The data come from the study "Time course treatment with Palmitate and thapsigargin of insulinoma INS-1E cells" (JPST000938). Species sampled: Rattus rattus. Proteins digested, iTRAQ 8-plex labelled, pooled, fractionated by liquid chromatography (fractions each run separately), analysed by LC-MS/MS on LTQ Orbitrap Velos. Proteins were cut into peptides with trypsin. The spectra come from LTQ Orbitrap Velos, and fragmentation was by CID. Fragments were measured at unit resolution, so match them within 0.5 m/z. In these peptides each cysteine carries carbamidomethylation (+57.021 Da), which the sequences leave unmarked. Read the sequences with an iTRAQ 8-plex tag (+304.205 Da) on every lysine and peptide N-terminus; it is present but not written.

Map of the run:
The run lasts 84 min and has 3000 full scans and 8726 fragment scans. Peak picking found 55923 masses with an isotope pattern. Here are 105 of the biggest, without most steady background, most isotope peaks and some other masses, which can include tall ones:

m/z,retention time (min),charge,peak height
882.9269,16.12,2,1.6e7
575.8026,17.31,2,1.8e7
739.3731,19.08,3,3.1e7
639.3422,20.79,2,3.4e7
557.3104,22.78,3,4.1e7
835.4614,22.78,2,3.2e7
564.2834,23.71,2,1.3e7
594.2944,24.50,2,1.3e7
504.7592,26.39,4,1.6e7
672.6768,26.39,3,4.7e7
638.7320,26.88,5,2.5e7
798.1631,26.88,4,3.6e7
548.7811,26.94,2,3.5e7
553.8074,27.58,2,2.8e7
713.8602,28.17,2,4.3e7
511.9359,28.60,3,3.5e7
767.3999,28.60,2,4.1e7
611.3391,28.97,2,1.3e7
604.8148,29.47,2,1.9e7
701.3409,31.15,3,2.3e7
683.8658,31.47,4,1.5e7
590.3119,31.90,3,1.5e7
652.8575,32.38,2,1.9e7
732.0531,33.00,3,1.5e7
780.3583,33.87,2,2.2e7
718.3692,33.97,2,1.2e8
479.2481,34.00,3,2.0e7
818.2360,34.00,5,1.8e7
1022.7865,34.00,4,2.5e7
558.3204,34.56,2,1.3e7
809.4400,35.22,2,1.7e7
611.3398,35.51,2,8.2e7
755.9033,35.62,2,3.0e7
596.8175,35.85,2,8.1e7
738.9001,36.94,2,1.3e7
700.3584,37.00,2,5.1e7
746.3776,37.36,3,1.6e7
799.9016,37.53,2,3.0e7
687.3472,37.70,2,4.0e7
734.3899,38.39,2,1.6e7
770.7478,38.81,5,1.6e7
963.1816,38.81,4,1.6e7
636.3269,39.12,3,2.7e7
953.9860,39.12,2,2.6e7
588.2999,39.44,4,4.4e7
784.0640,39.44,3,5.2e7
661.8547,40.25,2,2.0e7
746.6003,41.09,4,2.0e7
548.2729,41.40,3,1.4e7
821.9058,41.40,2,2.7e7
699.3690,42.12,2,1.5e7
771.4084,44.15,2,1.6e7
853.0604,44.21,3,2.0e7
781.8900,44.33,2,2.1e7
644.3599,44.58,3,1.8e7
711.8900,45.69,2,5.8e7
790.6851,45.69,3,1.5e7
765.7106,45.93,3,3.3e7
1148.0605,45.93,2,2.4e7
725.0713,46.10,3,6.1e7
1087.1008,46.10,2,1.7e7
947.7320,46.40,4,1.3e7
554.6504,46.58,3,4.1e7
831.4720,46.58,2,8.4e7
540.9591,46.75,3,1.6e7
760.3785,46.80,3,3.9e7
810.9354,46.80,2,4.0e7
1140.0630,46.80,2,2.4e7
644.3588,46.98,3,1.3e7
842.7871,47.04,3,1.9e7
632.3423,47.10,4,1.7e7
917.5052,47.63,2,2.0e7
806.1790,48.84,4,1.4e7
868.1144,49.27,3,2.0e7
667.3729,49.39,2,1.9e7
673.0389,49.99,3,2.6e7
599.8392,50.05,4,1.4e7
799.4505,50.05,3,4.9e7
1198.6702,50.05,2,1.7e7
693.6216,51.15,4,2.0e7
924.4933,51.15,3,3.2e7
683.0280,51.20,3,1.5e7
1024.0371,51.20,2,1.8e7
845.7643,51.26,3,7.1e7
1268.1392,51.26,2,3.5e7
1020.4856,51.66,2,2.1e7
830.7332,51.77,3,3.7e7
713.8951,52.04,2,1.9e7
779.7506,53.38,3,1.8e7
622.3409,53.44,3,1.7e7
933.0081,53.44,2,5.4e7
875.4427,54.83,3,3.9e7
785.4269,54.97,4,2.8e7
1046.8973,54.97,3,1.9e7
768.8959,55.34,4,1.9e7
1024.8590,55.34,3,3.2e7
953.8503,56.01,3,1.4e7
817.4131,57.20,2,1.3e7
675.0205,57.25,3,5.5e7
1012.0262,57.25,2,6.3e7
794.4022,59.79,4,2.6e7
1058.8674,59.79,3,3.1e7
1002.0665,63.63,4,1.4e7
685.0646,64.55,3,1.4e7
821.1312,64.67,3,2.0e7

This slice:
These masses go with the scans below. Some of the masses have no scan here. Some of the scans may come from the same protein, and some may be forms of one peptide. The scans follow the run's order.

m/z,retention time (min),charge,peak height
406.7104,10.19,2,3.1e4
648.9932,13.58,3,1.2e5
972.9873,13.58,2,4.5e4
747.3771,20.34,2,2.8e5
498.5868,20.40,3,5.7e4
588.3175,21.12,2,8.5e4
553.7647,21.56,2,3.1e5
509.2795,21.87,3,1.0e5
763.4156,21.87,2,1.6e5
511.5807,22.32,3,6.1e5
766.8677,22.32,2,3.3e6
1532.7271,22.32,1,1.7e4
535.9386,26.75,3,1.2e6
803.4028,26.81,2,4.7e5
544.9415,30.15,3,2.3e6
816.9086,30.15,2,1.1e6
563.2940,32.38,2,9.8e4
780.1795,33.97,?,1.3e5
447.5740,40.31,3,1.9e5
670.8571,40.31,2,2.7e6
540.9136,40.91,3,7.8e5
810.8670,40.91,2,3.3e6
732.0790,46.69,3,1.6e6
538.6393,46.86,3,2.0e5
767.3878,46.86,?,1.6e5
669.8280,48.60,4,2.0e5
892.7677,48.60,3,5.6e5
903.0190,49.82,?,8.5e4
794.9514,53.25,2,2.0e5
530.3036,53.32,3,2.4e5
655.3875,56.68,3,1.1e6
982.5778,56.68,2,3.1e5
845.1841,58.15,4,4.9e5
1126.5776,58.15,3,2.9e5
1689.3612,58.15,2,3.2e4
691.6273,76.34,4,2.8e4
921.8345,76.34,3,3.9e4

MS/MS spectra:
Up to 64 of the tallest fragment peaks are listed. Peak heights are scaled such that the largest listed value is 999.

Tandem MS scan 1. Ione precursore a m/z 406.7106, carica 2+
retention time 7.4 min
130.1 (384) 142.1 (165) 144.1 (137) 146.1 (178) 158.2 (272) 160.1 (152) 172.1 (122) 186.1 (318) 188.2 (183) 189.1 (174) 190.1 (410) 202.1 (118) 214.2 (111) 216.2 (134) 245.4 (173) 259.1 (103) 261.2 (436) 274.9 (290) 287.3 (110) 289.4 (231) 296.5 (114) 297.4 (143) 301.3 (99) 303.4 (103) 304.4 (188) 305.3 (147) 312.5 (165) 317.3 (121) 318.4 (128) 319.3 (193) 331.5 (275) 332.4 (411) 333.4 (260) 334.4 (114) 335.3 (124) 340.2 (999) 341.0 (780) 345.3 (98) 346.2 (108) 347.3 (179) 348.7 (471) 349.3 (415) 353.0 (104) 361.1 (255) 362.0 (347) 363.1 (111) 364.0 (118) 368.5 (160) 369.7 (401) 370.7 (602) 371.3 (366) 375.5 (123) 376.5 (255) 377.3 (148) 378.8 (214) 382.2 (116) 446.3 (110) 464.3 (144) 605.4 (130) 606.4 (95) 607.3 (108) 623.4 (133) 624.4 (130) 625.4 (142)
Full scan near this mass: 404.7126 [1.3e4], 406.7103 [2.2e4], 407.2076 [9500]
Interpretation: no peptide assigned

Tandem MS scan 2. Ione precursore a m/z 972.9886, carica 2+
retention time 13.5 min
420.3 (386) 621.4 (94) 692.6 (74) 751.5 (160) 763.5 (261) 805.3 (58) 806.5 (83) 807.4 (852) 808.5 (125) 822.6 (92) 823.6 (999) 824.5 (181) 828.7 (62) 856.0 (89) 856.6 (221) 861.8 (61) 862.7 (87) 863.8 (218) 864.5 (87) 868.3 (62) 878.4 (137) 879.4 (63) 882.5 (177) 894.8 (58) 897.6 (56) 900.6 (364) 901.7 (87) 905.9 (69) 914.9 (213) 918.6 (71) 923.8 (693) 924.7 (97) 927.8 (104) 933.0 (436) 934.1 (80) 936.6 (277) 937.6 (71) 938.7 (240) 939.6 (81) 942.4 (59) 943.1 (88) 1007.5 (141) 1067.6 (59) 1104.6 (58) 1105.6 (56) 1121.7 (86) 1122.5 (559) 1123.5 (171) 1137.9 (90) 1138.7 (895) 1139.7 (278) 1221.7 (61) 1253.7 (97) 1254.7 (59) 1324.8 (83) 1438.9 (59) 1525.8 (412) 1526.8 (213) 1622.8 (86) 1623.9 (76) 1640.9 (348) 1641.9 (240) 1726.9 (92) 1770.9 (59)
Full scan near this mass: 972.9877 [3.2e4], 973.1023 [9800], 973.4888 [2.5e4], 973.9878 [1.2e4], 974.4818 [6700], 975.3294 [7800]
Interpretation: N(deam)SNADAEDKSER
Estimated probability: 99%
From: Polyglutamine-binding protein 1 (Pqbp1, Q6PCT5, Rattus norvegicus)
Fragment matches:
420.3 → b1
621.4 → b3
692.6 → b4
763.5 → y11^2
806.5 → y4-NH3
807.4 → b5
808.5 → b5 M+1
823.6 → y4
824.5 → y4 M+1
878.4 → b6
879.4 → b6 M+1
938.7 → y5
939.6 → y5 M+1
1007.5 → b7
1067.6 → y6
1104.6 → b8-H2O
1121.7 → y7-NH3
1122.5 → b8
1123.5 → b8 M+1
1138.7 → y7
1139.7 → y7 M+1
1253.7 → y8
1254.7 → y8 M+1
1324.8 → y9
1438.9 → y10
1525.8 → y11
1526.8 → y11 M+1
1641.9 → b10
1770.9 → b11

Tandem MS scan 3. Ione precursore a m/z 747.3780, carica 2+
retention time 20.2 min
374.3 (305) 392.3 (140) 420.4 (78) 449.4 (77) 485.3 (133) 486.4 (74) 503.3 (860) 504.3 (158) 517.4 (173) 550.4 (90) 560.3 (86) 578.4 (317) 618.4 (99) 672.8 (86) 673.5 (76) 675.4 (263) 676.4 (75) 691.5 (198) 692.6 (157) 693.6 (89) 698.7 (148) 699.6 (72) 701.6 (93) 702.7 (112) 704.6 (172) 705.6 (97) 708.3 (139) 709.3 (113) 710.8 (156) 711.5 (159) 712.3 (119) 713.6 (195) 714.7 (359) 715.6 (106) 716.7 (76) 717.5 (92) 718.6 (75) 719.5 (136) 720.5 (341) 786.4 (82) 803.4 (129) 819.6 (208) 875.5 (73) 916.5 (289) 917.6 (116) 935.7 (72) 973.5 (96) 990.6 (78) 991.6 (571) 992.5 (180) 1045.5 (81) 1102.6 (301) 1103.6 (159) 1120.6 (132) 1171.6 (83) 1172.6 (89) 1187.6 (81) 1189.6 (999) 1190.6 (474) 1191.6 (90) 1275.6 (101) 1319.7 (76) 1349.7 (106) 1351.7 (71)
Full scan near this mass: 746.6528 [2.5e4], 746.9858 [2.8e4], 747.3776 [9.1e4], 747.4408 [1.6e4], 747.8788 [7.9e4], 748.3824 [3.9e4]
Interpretation: SGELQGDEAQR
Estimated probability: 99%
From: Solute carrier organic anion transporter family member 3A1 (Slco3a1, Q99N02, Rattus norvegicus)
Fragment matches:
374.3 → y3
392.3 → b1
449.4 → b2
485.3 → y4-H2O
503.3 → y4
504.3 → y4 M+1
550.4 → a3
560.3 → b3-H2O
578.4 → b3
618.4 → y5
673.5 → b4-H2O
675.4 → y6
676.4 → y6 M+1
691.5 → b4
786.4 → y7-NH3
803.4 → y7
819.6 → b5
916.5 → y8
917.6 → y8 M+1
973.5 → b7-H2O
991.6 → b7
992.5 → b7 M+1
1045.5 → y9
1102.6 → y10
1120.6 → b8
1319.7 → b10

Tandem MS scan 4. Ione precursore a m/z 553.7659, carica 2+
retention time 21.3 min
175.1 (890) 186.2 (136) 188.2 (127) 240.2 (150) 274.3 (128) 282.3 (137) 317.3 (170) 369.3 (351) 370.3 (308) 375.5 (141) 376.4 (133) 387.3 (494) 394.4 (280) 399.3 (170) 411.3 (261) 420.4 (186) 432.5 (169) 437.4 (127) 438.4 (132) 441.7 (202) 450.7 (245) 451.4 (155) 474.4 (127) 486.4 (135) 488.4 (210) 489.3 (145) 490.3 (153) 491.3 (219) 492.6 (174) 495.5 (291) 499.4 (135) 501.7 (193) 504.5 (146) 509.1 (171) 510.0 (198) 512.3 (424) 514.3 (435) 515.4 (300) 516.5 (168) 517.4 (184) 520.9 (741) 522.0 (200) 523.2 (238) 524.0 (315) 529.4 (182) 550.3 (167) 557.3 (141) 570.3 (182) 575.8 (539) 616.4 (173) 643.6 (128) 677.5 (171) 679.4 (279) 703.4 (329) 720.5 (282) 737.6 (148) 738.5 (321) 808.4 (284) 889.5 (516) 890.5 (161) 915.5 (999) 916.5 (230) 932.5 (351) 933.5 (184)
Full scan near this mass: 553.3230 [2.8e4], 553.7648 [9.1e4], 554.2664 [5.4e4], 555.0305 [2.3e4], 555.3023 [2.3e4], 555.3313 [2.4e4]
Interpretation: unidentified

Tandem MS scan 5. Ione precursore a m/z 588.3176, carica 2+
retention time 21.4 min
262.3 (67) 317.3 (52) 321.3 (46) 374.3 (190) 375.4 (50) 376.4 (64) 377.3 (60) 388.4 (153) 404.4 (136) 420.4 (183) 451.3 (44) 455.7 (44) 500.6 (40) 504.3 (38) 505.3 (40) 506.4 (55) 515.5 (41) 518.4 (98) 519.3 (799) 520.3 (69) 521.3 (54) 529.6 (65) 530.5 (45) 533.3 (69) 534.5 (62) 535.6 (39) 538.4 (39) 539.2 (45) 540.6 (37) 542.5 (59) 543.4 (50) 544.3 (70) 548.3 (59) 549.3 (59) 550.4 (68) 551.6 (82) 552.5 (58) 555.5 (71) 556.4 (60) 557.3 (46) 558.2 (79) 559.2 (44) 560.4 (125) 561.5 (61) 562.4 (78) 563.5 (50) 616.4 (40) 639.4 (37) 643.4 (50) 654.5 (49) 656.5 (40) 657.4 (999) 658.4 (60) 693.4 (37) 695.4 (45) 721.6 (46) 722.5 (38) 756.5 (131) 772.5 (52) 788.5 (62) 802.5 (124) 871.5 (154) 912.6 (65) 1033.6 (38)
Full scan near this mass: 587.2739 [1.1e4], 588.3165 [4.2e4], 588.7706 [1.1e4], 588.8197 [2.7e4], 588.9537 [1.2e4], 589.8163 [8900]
Interpretation: VDPGDNVR
Estimated probability: 90%
From: Ectopic P-granules 5 autophagy tethering factor (Epg5, A0A0G2JZ84, Rattus norvegicus)
Fragment matches:
376.4 → a1
388.4 → y3
404.4 → b1
519.3 → b2
520.3 → b2 M+1
560.4 → y5
561.5 → y5 M+1
616.4 → b3
639.4 → y6-H2O
657.4 → y6
658.4 → y6 M+1
772.5 → y7
788.5 → b5

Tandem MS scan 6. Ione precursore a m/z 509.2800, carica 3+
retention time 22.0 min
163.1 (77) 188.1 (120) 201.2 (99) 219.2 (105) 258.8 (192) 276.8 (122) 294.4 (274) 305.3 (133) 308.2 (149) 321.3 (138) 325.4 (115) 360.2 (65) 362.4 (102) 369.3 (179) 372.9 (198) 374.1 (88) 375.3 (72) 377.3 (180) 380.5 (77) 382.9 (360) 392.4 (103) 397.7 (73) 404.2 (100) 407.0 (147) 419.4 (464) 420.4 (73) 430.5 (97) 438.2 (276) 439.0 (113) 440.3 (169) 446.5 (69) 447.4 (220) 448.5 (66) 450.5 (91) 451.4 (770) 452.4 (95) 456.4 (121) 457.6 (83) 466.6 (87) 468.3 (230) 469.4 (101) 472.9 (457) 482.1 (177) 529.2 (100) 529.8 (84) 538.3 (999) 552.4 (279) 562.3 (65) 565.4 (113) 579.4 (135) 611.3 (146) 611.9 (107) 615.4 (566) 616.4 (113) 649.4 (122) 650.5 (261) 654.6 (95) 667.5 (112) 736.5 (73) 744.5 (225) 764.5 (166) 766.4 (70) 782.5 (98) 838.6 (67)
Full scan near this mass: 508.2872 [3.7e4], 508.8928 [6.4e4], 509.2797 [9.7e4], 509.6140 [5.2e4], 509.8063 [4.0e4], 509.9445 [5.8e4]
Interpretation: GGPVEDDTK
Estimated probability: 99%
From: Nucleolar GTP-binding protein 2 (Gnl2, F7ENI9, Rattus norvegicus)
Fragment matches:
276.8 → y2^2
308.2 → b4^2
362.4 → b1
372.9 → b5^2
382.9 → y4-H2O^2
419.4 → b2
420.4 → b2 M+1
430.5 → b6^2
451.4 → y1
452.4 → y1 M+1
456.4 → y5^2
538.3 → b8^2
552.4 → y2
615.4 → b4
616.4 → b4 M+1
649.4 → y3-H2O
667.5 → y3
744.5 → b5
782.5 → y4

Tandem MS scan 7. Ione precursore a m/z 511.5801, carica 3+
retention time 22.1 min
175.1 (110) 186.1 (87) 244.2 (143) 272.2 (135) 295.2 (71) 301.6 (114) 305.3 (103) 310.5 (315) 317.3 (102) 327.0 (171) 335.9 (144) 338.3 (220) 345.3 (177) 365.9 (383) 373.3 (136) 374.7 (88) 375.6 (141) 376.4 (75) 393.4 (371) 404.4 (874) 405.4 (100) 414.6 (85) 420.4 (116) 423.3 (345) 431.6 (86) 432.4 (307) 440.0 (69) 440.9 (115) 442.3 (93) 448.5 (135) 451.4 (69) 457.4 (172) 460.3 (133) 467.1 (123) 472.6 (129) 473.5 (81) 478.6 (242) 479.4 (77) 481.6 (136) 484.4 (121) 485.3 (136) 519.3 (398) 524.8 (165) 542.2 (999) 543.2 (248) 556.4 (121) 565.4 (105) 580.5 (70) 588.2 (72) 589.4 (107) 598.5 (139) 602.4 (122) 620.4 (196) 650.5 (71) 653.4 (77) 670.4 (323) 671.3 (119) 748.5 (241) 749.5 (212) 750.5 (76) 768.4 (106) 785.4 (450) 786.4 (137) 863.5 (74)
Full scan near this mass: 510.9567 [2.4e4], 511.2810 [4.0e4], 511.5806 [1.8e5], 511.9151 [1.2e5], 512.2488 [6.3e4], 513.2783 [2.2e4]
Interpretation: VDTQDQGM(ox)YR
Estimated probability: 99%
From: Brefeldin A-inhibited guanine nucleotide-exchange protein 1 (Arfgef1, D4A631, Rattus norvegicus)
Fragment matches:
175.1 → y1
335.9 → y5^2
338.3 → y2
393.4 → y6^2
404.4 → b1
405.4 → b1 M+1
423.3 → b5-H2O^2
432.4 → b5^2
457.4 → y7^2
485.3 → y3
519.3 → b2
524.8 → b7^2
542.2 → y4
543.2 → y4 M+1
565.4 → y9^2
598.5 → b8^2
602.4 → b3-H2O
620.4 → b3
653.4 → y5-NH3
670.4 → y5
671.3 → y5 M+1
748.5 → b4
768.4 → y6-NH3
785.4 → y6
786.4 → y6 M+1
863.5 → b5

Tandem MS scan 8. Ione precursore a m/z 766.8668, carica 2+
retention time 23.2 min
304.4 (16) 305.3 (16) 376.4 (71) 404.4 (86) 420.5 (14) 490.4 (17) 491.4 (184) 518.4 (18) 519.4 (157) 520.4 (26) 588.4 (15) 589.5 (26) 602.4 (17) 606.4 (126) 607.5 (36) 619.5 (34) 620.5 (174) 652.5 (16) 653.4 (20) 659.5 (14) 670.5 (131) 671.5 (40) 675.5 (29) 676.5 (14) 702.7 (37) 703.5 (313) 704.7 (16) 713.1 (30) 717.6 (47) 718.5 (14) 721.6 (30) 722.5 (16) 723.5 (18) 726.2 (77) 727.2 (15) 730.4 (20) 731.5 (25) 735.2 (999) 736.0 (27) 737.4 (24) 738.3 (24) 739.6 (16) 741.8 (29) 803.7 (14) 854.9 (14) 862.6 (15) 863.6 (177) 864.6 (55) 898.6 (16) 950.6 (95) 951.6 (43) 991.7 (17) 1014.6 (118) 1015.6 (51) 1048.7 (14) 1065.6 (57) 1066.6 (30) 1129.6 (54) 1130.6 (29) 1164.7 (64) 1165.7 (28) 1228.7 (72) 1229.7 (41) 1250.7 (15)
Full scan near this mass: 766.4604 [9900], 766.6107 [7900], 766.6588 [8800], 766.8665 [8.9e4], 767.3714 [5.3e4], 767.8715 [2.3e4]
Same neutral mass as scan 7, at another charge. The peaks in common include that scan's b1, b2, b3, b5 and y5.
Interpretation: VDTQDQGM(ox)YR
Estimated probability: 99%
From: Brefeldin A-inhibited guanine nucleotide-exchange protein 1 (Arfgef1, D4A631, Rattus norvegicus)
Fragment matches:
376.4 → a1
404.4 → b1
491.4 → a2
519.4 → b2
520.4 → b2 M+1
620.5 → b3
653.4 → y5-NH3
670.5 → y5
671.5 → y5 M+1
731.5 → b4-NH3
863.6 → b5
864.6 → b5 M+1
991.7 → b6
1014.6 → y8
1015.6 → y8 M+1
1048.7 → b7
1129.6 → y9
1130.6 → y9 M+1

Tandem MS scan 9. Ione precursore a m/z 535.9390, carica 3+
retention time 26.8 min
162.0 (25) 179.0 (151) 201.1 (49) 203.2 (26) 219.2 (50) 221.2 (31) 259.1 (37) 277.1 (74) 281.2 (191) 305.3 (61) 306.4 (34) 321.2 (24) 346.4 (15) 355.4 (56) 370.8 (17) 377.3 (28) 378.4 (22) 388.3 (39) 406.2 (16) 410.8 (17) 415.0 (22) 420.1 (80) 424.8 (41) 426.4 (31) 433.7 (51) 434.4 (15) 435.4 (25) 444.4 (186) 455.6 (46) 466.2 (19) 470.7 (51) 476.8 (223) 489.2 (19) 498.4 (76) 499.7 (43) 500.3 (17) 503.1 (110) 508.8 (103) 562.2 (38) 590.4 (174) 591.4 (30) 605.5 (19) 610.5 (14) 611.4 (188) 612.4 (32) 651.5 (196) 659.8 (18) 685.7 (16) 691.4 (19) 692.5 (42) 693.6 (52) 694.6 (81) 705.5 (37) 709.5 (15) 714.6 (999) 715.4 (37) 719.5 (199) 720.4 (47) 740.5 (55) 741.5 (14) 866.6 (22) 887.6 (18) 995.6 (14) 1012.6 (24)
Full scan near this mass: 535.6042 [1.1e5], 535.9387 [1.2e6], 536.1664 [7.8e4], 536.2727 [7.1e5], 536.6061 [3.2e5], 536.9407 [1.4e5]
Interpretation: DGLEM(ox)EKC
Estimated probability: 99%
From: Translationally-controlled tumor protein (Tpt1, P63029, Rattus norvegicus)
Fragment matches:
179.0 → y1
420.1 → b1
424.8 → b5-H2O^2
433.7 → b5^2
444.4 → y4^2
498.4 → b6^2
508.8 → y5^2
590.4 → b3
591.4 → b3 M+1
611.4 → y2
612.4 → y2 M+1
714.6 → b7^2
719.5 → b4
720.4 → b4 M+1
740.5 → y3
741.5 → y3 M+1

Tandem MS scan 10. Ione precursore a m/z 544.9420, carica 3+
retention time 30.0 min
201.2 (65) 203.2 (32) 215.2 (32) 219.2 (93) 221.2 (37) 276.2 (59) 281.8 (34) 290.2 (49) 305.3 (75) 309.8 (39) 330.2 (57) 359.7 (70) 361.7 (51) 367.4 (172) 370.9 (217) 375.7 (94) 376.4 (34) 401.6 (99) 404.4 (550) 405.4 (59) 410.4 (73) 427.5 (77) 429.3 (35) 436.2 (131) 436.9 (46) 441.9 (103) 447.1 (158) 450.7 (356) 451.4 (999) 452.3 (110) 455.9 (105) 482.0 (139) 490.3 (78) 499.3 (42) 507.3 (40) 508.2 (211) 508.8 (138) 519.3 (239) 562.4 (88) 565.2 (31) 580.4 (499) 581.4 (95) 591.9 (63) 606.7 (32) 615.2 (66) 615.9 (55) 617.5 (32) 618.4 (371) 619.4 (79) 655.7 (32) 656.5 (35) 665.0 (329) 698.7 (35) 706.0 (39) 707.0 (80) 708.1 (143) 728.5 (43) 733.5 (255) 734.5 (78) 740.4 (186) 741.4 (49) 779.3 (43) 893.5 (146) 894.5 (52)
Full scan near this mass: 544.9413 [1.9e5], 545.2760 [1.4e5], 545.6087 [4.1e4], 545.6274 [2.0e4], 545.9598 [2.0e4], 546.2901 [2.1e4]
Interpretation: VDVDCCEK
Estimated probability: 99%
From: Lymphocyte antigen 6H (Ly6h, F1LNW6, Rattus norvegicus)
Fragment matches:
367.4 → b4^2
370.9 → y3^2
376.4 → a1
404.4 → b1
405.4 → b1 M+1
441.9 → y4-H2O^2
447.1 → b5^2
450.7 → y4^2
451.4 → y1
452.3 → y1 M+1
508.2 → y5^2
519.3 → b2
562.4 → y2-H2O
580.4 → y2
581.4 → y2 M+1
591.9 → b7^2
618.4 → b3
619.4 → b3 M+1
733.5 → b4
734.5 → b4 M+1
740.4 → y3
741.4 → y3 M+1
893.5 → b5
894.5 → b5 M+1

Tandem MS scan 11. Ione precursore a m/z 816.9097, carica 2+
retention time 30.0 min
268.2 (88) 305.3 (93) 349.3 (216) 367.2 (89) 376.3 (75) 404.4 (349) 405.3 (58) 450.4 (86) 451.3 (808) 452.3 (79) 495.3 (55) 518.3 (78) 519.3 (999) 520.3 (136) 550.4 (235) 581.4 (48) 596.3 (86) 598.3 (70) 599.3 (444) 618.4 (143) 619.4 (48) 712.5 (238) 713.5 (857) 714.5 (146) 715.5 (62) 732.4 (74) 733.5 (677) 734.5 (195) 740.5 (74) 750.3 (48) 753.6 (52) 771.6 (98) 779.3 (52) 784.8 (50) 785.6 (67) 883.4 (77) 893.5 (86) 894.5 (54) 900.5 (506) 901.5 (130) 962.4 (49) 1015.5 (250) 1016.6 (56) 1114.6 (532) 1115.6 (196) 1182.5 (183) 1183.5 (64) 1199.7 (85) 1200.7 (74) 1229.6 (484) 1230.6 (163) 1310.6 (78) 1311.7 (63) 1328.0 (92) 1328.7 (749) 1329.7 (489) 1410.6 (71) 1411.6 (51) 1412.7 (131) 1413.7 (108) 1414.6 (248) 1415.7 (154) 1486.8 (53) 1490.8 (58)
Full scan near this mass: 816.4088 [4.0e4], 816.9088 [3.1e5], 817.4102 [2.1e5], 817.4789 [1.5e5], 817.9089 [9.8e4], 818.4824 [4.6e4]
The same neutral mass as scan 10, at another charge and at about the same time. The peaks in common include that scan's b1, b2, b3, b4, b5, y1 and y3.
Interpretation: VDVDCCEK
Estimated probability: 99%
From: Lymphocyte antigen 6H (Ly6h, F1LNW6, Rattus norvegicus)
Fragment matches:
376.3 → a1
404.4 → b1
405.3 → b1 M+1
451.3 → y1
452.3 → y1 M+1
519.3 → b2
520.3 → b2 M+1
618.4 → b3
619.4 → b3 M+1
733.5 → b4
734.5 → b4 M+1
740.5 → y3
883.4 → y4-NH3
893.5 → b5
894.5 → b5 M+1
900.5 → y4
901.5 → y4 M+1
1015.5 → y5
1016.6 → y5 M+1
1114.6 → y6
1115.6 → y6 M+1
1182.5 → b7
1183.5 → b7 M+1
1229.6 → y7
1230.6 → y7 M+1

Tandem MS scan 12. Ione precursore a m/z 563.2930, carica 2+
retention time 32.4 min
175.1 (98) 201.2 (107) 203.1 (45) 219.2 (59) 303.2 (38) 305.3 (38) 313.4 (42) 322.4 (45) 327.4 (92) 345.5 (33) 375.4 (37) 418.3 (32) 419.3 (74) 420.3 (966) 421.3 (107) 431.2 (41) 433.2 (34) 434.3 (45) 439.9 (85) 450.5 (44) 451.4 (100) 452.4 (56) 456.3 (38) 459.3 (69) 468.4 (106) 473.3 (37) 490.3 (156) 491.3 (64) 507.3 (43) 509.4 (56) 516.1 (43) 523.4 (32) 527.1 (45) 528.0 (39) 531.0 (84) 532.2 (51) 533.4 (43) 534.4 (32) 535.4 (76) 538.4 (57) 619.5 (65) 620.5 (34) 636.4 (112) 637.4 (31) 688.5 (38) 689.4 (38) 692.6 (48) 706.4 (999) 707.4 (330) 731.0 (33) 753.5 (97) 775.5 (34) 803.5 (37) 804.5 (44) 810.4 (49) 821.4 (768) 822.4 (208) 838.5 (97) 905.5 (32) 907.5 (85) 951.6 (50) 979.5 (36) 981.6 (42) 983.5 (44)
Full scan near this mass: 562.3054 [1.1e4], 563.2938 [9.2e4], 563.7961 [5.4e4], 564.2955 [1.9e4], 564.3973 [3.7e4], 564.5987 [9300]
Interpretation: DSEAMLR
Estimated probability: 85%
From: SPG11 vesicle trafficking associated, spatacsin (Spg11, A0A0G2JZP7, Rattus norvegicus)
Fragment matches:
175.1 → y1
419.3 → y3
420.3 → b1
421.3 → b1 M+1
473.3 → y4-NH3
490.3 → y4
491.3 → y4 M+1
507.3 → b2
636.4 → b3
637.4 → b3 M+1
688.5 → y6-H2O
706.4 → y6
810.4 → a5
838.5 → b5
951.6 → b6

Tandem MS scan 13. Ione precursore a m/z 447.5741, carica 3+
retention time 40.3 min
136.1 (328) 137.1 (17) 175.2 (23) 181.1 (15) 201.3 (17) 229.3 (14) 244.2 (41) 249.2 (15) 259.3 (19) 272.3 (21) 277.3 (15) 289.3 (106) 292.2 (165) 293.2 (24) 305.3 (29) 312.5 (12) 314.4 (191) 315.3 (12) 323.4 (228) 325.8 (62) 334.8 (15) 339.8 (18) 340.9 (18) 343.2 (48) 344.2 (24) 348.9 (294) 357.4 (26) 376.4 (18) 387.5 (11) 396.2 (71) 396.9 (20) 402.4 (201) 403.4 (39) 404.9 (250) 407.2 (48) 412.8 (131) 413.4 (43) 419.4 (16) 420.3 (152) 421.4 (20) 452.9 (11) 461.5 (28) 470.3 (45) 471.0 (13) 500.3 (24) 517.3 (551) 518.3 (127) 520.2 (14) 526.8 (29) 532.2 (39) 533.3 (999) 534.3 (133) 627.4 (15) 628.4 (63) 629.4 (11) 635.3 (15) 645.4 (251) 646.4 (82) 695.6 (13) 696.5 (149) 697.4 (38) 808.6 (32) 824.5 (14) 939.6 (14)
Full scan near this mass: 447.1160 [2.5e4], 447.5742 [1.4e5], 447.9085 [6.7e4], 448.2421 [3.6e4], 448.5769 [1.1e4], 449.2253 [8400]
Interpretation: DIYQDLNR
Estimated probability: 99%
From: DNA mismatch repair protein Msh2 (Msh2, P54275, Rattus norvegicus)
Fragment matches:
136.1 → immonium Y
175.2 → y1
272.3 → y2-NH3
289.3 → y2
314.4 → y5-H2O^2
323.4 → y5^2
348.9 → b3^2
402.4 → y3
403.4 → y3 M+1
404.9 → y6^2
412.8 → b4^2
420.3 → b1
421.4 → b1 M+1
470.3 → b5^2
500.3 → y4-NH3
517.3 → y4
518.3 → y4 M+1
526.8 → b6^2
533.3 → b2
534.3 → b2 M+1
628.4 → y5-NH3
629.4 → y5-NH3 M+1
645.4 → y5
646.4 → y5 M+1
696.5 → b3
697.4 → b3 M+1
808.6 → y6
824.5 → b4
939.6 → b5

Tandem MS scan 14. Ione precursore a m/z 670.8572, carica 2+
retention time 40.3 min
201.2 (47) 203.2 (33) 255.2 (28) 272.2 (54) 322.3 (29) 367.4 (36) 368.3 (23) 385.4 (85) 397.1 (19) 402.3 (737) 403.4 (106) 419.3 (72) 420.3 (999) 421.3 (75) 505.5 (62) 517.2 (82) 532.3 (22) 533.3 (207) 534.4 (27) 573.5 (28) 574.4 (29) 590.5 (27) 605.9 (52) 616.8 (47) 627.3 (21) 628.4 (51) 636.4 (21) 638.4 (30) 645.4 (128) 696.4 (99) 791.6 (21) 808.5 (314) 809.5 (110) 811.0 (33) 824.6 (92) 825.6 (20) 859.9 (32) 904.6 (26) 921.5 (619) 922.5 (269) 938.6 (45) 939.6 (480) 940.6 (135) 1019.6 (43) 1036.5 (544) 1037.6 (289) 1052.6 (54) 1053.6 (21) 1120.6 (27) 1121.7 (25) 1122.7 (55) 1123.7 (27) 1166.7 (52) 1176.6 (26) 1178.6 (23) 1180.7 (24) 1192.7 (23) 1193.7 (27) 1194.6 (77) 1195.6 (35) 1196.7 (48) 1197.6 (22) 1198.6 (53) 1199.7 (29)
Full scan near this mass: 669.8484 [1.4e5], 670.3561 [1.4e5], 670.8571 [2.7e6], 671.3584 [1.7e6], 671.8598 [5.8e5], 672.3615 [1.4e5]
Same neutral mass as scan 13, in a different charge state and at about the same time. The peaks in common include scan 13's b2, b3, b4, b5, y3, y4, y5 and y6.
Interpretation: DIYQDLNR
Estimated probability: 99%
From: DNA mismatch repair protein Msh2 (Msh2, P54275, Rattus norvegicus)
Fragment matches:
272.2 → y2-NH3
385.4 → y3-NH3
402.3 → y3
403.4 → y3 M+1
420.3 → b1
421.3 → b1 M+1
505.5 → a2
517.2 → y4
533.3 → b2
534.4 → b2 M+1
627.3 → y5-H2O
628.4 → y5-NH3
645.4 → y5
696.4 → b3
808.5 → y6
809.5 → y6 M+1
824.6 → b4
825.6 → b4 M+1
921.5 → y7
939.6 → b5
940.6 → b5 M+1
1052.6 → b6
1053.6 → b6 M+1
1166.7 → b7

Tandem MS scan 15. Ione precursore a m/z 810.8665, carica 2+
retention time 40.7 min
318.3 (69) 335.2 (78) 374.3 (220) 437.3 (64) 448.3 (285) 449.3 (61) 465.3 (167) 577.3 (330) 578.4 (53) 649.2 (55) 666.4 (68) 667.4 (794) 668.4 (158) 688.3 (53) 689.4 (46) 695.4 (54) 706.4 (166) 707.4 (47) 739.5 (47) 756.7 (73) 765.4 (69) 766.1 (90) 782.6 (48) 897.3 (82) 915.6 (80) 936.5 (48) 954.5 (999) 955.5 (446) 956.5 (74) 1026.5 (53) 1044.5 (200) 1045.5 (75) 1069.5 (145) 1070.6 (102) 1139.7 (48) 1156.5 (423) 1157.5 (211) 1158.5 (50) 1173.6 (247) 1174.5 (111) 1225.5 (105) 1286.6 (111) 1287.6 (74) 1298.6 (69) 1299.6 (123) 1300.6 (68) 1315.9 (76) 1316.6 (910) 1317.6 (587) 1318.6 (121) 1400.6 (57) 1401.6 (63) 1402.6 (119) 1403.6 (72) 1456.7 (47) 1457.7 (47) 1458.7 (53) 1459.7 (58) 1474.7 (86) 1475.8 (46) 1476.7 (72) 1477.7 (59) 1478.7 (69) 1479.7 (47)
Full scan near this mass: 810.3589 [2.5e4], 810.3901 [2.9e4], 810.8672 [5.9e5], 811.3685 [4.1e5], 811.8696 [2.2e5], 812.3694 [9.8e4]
Interpretation: CSDFTEEICR
Estimated probability: 99%
From: Isocitrate dehydrogenase [NAD] subunit alpha, mitochondrial (Idh3a, Q99NA5, Rattus norvegicus)
Fragment matches:
335.2 → y2
437.3 → a1
448.3 → y3
449.3 → y3 M+1
465.3 → b1
577.3 → y4
578.4 → y4 M+1
649.2 → b3-H2O
667.4 → b3
668.4 → b3 M+1
688.3 → y5-H2O
706.4 → y5
707.4 → y5 M+1
915.6 → b5
936.5 → y7-H2O
954.5 → y7
955.5 → y7 M+1
1026.5 → b6-H2O
1044.5 → b6
1045.5 → b6 M+1
1069.5 → y8
1070.6 → y8 M+1
1156.5 → y9
1157.5 → y9 M+1
1173.6 → b7
1174.5 → b7 M+1
1286.6 → b8
1287.6 → b8 M+1

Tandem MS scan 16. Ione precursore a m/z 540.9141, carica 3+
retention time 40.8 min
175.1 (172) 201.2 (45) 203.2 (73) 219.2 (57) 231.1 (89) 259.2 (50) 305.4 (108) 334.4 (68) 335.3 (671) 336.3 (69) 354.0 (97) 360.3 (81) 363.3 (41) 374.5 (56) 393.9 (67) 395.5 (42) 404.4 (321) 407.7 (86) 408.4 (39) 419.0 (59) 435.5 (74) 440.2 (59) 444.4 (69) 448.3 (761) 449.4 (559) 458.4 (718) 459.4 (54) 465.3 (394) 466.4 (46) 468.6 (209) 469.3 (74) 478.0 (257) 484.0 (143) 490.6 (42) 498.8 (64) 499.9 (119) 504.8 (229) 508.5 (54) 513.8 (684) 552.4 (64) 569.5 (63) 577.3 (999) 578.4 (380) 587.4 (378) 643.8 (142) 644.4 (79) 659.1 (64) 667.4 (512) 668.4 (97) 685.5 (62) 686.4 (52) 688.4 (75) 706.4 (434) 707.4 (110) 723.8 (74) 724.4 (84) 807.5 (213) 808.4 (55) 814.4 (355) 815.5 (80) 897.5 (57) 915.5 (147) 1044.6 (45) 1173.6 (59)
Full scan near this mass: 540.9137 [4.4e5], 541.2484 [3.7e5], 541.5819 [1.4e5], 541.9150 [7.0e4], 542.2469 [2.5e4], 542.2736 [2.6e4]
The same neutral mass as scan 15, in a different charge state and at about the same time. Shared peaks include scan 15's b3, b5, b6, b7, y2, y3, y4 and y5.
Interpretation: CSDFTEEICR
Estimated probability: 99%
From: Isocitrate dehydrogenase [NAD] subunit alpha, mitochondrial (Idh3a, Q99NA5, Rattus norvegicus)
Fragment matches:
175.1 → y1
335.3 → y2
354.0 → y5^2
404.4 → y6^2
407.7 → b4^2
448.3 → y3
458.4 → b5^2
465.3 → b1
466.4 → b1 M+1
478.0 → y7^2
513.8 → b6-H2O^2
552.4 → b2
577.3 → y4
578.4 → y4 M+1
587.4 → b7^2
643.8 → b8^2
667.4 → b3
668.4 → b3 M+1
688.4 → y5-H2O
706.4 → y5
707.4 → y5 M+1
807.5 → y6
808.4 → y6 M+1
814.4 → b4
815.5 → b4 M+1
897.5 → b5-H2O
915.5 → b5
1044.6 → b6
1173.6 → b7

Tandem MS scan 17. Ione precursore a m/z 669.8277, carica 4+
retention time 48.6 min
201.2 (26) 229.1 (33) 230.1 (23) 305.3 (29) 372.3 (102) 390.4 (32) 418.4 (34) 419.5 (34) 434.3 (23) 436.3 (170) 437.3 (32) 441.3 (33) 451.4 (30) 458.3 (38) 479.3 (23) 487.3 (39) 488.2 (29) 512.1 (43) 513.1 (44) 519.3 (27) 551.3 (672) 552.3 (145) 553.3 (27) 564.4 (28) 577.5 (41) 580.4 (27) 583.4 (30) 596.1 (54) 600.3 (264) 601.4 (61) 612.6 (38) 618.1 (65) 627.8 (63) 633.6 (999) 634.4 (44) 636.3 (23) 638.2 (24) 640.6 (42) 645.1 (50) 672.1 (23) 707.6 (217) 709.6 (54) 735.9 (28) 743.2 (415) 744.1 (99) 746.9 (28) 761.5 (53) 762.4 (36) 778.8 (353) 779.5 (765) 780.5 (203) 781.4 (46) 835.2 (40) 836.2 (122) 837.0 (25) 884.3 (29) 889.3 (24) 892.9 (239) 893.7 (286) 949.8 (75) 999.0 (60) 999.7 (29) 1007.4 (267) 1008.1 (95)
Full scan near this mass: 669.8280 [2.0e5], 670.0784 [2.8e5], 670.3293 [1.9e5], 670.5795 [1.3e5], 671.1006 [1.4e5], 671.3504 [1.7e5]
Interpretation: ISEAYREM(ox)LAADNLDIDNM(ox)R
Estimated probability: 99%
From: Pseudouridylate synthase 7 homolog (Pus7, A0A8I5ZQ13, Rattus norvegicus)
Fragment matches:
418.4 → b1
436.3 → y3
437.3 → y3 M+1
551.3 → y4
552.3 → y4 M+1
707.6 → b9^2
743.2 → b10^2
778.8 → b11^2
779.5 → y6
780.5 → y6 M+1
836.2 → b12^2
892.9 → b13^2
1007.4 → b15^2

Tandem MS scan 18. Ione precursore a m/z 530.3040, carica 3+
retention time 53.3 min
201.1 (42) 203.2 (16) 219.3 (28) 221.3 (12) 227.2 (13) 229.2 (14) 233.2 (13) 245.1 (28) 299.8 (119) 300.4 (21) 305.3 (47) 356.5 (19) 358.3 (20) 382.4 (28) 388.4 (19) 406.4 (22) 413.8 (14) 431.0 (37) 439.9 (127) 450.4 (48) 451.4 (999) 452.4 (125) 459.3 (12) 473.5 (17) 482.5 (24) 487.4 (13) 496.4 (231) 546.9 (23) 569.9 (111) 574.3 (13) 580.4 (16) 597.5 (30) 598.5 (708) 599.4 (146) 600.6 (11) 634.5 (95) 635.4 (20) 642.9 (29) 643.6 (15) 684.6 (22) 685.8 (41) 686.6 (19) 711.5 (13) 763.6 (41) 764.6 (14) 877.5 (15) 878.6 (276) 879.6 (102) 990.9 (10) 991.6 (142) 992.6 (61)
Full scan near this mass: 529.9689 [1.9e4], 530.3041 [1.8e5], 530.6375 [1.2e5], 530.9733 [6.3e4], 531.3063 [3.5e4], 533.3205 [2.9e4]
Interpretation: TDIEDLFK
Estimated probability: 99%
From: 1-phosphatidylinositol 4,5-bisphosphate phosphodiesterase beta-4 (Plcb4, Q9QW07, Rattus norvegicus)
Fragment matches:
299.8 → y2^2
382.4 → b4^2
406.4 → b1
431.0 → b5-H2O^2
439.9 → b5^2
451.4 → y1
452.4 → y1 M+1
496.4 → b6^2
569.9 → b7^2
598.5 → y2
599.4 → y2 M+1
634.5 → b3
635.4 → b3 M+1
763.6 → b4
764.6 → b4 M+1
878.6 → b5
879.6 → b5 M+1
991.6 → b6
992.6 → b6 M+1

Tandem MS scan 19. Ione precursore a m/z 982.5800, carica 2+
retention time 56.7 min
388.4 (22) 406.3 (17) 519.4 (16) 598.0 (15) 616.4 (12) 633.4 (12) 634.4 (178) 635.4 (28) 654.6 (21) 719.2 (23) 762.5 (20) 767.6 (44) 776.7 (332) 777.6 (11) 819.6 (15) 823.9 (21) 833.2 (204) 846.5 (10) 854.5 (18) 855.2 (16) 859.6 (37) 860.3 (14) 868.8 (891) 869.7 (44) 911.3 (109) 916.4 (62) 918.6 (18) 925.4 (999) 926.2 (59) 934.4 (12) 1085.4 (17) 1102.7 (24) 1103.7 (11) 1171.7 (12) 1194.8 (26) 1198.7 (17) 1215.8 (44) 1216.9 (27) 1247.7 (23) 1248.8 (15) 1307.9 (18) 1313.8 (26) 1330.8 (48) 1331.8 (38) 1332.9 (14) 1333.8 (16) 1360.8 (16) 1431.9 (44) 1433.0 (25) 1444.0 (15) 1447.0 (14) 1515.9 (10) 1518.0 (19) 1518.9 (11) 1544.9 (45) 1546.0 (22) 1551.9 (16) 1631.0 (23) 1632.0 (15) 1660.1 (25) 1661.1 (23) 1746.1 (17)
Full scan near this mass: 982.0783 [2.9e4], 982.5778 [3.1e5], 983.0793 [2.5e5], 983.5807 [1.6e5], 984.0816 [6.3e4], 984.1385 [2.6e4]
Interpretation: TLDQKLEDIALP
Estimated probability: 99%
From: Syntaxin-binding protein 2 (Stxbp2, Q62753, Rattus norvegicus)
Fragment matches:
634.4 → b3
635.4 → b3 M+1
654.6 → b6^2
719.2 → b7^2
762.5 → b4
776.7 → b8^2
833.2 → b9^2
868.8 → b10^2
925.4 → b11^2
1194.8 → b5
1313.8 → y9-NH3
1330.8 → y9
1331.8 → y9 M+1

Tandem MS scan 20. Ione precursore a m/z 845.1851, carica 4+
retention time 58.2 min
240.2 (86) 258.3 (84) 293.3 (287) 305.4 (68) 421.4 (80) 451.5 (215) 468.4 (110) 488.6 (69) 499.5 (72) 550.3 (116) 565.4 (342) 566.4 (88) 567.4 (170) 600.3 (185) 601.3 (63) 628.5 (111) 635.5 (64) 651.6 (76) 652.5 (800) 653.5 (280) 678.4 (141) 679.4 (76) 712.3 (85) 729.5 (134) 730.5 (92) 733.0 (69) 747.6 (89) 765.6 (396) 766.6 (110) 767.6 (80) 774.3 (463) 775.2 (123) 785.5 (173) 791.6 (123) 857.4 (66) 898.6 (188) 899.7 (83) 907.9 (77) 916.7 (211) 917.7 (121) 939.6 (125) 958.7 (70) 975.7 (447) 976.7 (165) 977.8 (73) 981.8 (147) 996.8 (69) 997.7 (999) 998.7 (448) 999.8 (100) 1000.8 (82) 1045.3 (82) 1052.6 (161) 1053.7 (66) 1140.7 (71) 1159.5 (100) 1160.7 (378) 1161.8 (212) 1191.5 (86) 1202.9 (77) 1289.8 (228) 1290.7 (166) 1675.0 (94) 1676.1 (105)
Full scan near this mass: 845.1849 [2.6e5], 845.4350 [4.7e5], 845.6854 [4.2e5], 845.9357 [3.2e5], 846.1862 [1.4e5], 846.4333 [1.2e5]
Interpretation: YVW(diox)LVYEQEQPLNCDEPILSNK
Estimated probability: 90%
From: Phosphatidylethanolamine-binding protein 1 (Pebp1, A0A8I5ZLC1, Rattus norvegicus)
Fragment matches:
451.5 → y1
468.4 → b1
488.6 → y6^2
499.5 → b5^2
565.4 → y2
566.4 → y2 M+1
567.4 → b2
635.5 → y3-NH3
652.5 → y3
653.5 → y3 M+1
747.6 → y4-H2O or y10^2
765.6 → y4
766.6 → y4 M+1
774.3 → b9^2
785.5 → b3
898.6 → b4
899.7 → b4 M+1
916.7 → y13^2
958.7 → y6-NH3
975.7 → y6
976.7 → y6 M+1
997.7 → b5
998.7 → b5 M+1
1045.3 → y15^2
1160.7 → b6
1161.8 → b6 M+1
1191.5 → y17^2
1289.8 → b7
1290.7 → b7 M+1
1675.0 → b10
1676.1 → b10 M+1

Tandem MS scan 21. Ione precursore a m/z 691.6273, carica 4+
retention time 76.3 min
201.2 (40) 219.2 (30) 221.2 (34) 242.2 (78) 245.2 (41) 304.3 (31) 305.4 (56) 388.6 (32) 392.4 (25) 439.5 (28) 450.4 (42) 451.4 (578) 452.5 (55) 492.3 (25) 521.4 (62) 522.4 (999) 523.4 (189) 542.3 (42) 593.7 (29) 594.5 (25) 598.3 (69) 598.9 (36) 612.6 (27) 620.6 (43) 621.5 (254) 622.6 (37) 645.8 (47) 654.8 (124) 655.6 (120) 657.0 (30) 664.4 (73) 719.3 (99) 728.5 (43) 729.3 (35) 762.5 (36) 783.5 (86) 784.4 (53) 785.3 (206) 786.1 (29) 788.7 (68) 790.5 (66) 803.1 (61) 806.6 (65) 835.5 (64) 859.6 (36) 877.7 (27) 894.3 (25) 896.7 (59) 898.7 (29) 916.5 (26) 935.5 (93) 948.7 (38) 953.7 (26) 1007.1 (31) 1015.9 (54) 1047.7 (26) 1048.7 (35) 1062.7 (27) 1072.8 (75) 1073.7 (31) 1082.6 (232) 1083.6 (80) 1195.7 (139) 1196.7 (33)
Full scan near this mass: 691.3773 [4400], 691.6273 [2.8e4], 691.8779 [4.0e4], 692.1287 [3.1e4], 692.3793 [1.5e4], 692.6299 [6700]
Interpretation: SFDELGEIIQSVYEDLVAK
Estimated probability: 99%
From: ATP-citrate synthase (Acly, P16638, Rattus norvegicus)
Fragment matches:
392.4 → b1
451.4 → y1
452.5 → y1 M+1
521.4 → b2-H2O
522.4 → y2
523.4 → y2 M+1
621.5 → y3
622.6 → y3 M+1
654.8 → b9^2
719.3 → b10^2
728.5 → y10^2
762.5 → b11^2
783.5 → b4
784.4 → b4 M+1
785.3 → y11^2
896.7 → b5
935.5 → b6-H2O
953.7 → b6
1082.6 → b7
1083.6 → b7 M+1
1195.7 → b8
1196.7 → b8 M+1

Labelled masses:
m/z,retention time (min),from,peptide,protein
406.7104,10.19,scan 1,unlabelled,-
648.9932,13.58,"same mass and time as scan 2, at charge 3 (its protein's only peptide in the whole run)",N(deam)SNADAEDKSER,Pqbp1 (rests on one peptide)
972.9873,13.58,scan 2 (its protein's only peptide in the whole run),N(deam)SNADAEDKSER,Pqbp1 (rests on one peptide)
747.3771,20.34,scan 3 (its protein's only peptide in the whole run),SGELQGDEAQR,Slco3a1 (rests on one peptide)
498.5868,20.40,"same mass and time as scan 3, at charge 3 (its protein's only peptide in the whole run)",SGELQGDEAQR,Slco3a1 (rests on one peptide)
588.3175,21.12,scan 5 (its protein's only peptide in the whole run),VDPGDNVR,Epg5 (rests on one peptide)
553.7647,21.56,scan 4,unlabelled,-
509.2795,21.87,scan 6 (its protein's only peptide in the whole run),GGPVEDDTK,Gnl2 (rests on one peptide)
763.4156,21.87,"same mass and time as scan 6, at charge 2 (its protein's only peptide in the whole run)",GGPVEDDTK,Gnl2 (rests on one peptide)
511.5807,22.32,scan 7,VDTQDQGM(ox)YR,Arfgef1
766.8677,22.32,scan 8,VDTQDQGM(ox)YR,Arfgef1
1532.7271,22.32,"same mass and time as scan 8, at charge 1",VDTQDQGM(ox)YR,Arfgef1
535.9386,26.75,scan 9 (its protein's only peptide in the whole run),DGLEM(ox)EKC,Tpt1 (rests on one peptide)
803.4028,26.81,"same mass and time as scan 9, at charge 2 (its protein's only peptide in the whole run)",DGLEM(ox)EKC,Tpt1 (rests on one peptide)
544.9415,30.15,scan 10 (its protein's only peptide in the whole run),VDVDCCEK,Ly6h (rests on one peptide)
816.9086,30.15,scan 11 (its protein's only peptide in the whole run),VDVDCCEK,Ly6h (rests on one peptide)
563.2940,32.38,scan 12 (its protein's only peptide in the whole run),DSEAMLR,Spg11 (rests on one peptide)
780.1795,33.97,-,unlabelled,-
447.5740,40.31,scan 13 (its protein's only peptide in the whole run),DIYQDLNR,Msh2 (rests on one peptide)
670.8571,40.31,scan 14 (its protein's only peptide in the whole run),DIYQDLNR,Msh2 (rests on one peptide)
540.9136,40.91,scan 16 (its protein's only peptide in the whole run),CSDFTEEICR,Idh3a (rests on one peptide)
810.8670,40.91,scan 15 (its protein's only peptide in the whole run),CSDFTEEICR,Idh3a (rests on one peptide)
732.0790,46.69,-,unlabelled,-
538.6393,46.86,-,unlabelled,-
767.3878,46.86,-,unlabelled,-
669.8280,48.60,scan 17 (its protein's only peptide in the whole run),ISEAYREM(ox)LAADNLDIDNM(ox)R,Pus7 (rests on one peptide)
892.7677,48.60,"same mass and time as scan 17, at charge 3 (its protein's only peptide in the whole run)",ISEAYREM(ox)LAADNLDIDNM(ox)R,Pus7 (rests on one peptide)
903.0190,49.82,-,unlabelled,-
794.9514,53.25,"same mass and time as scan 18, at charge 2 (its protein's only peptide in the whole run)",TDIEDLFK,Plcb4 (rests on one peptide)
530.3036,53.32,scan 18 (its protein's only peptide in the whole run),TDIEDLFK,Plcb4 (rests on one peptide)
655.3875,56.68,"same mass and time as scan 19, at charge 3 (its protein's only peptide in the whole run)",TLDQKLEDIALP,Stxbp2 (rests on one peptide)
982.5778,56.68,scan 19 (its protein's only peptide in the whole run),TLDQKLEDIALP,Stxbp2 (rests on one peptide)
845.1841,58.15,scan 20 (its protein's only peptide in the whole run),YVW(diox)LVYEQEQPLNCDEPILSNK,Pebp1 (rests on one peptide)
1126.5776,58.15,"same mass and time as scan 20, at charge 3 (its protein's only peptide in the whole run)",YVW(diox)LVYEQEQPLNCDEPILSNK,Pebp1 (rests on one peptide)
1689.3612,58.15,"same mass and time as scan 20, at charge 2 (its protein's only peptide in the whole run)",YVW(diox)LVYEQEQPLNCDEPILSNK,Pebp1 (rests on one peptide)
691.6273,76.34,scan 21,SFDELGEIIQSVYEDLVAK,Acly
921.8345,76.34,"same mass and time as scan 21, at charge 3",SFDELGEIIQSVYEDLVAK,Acly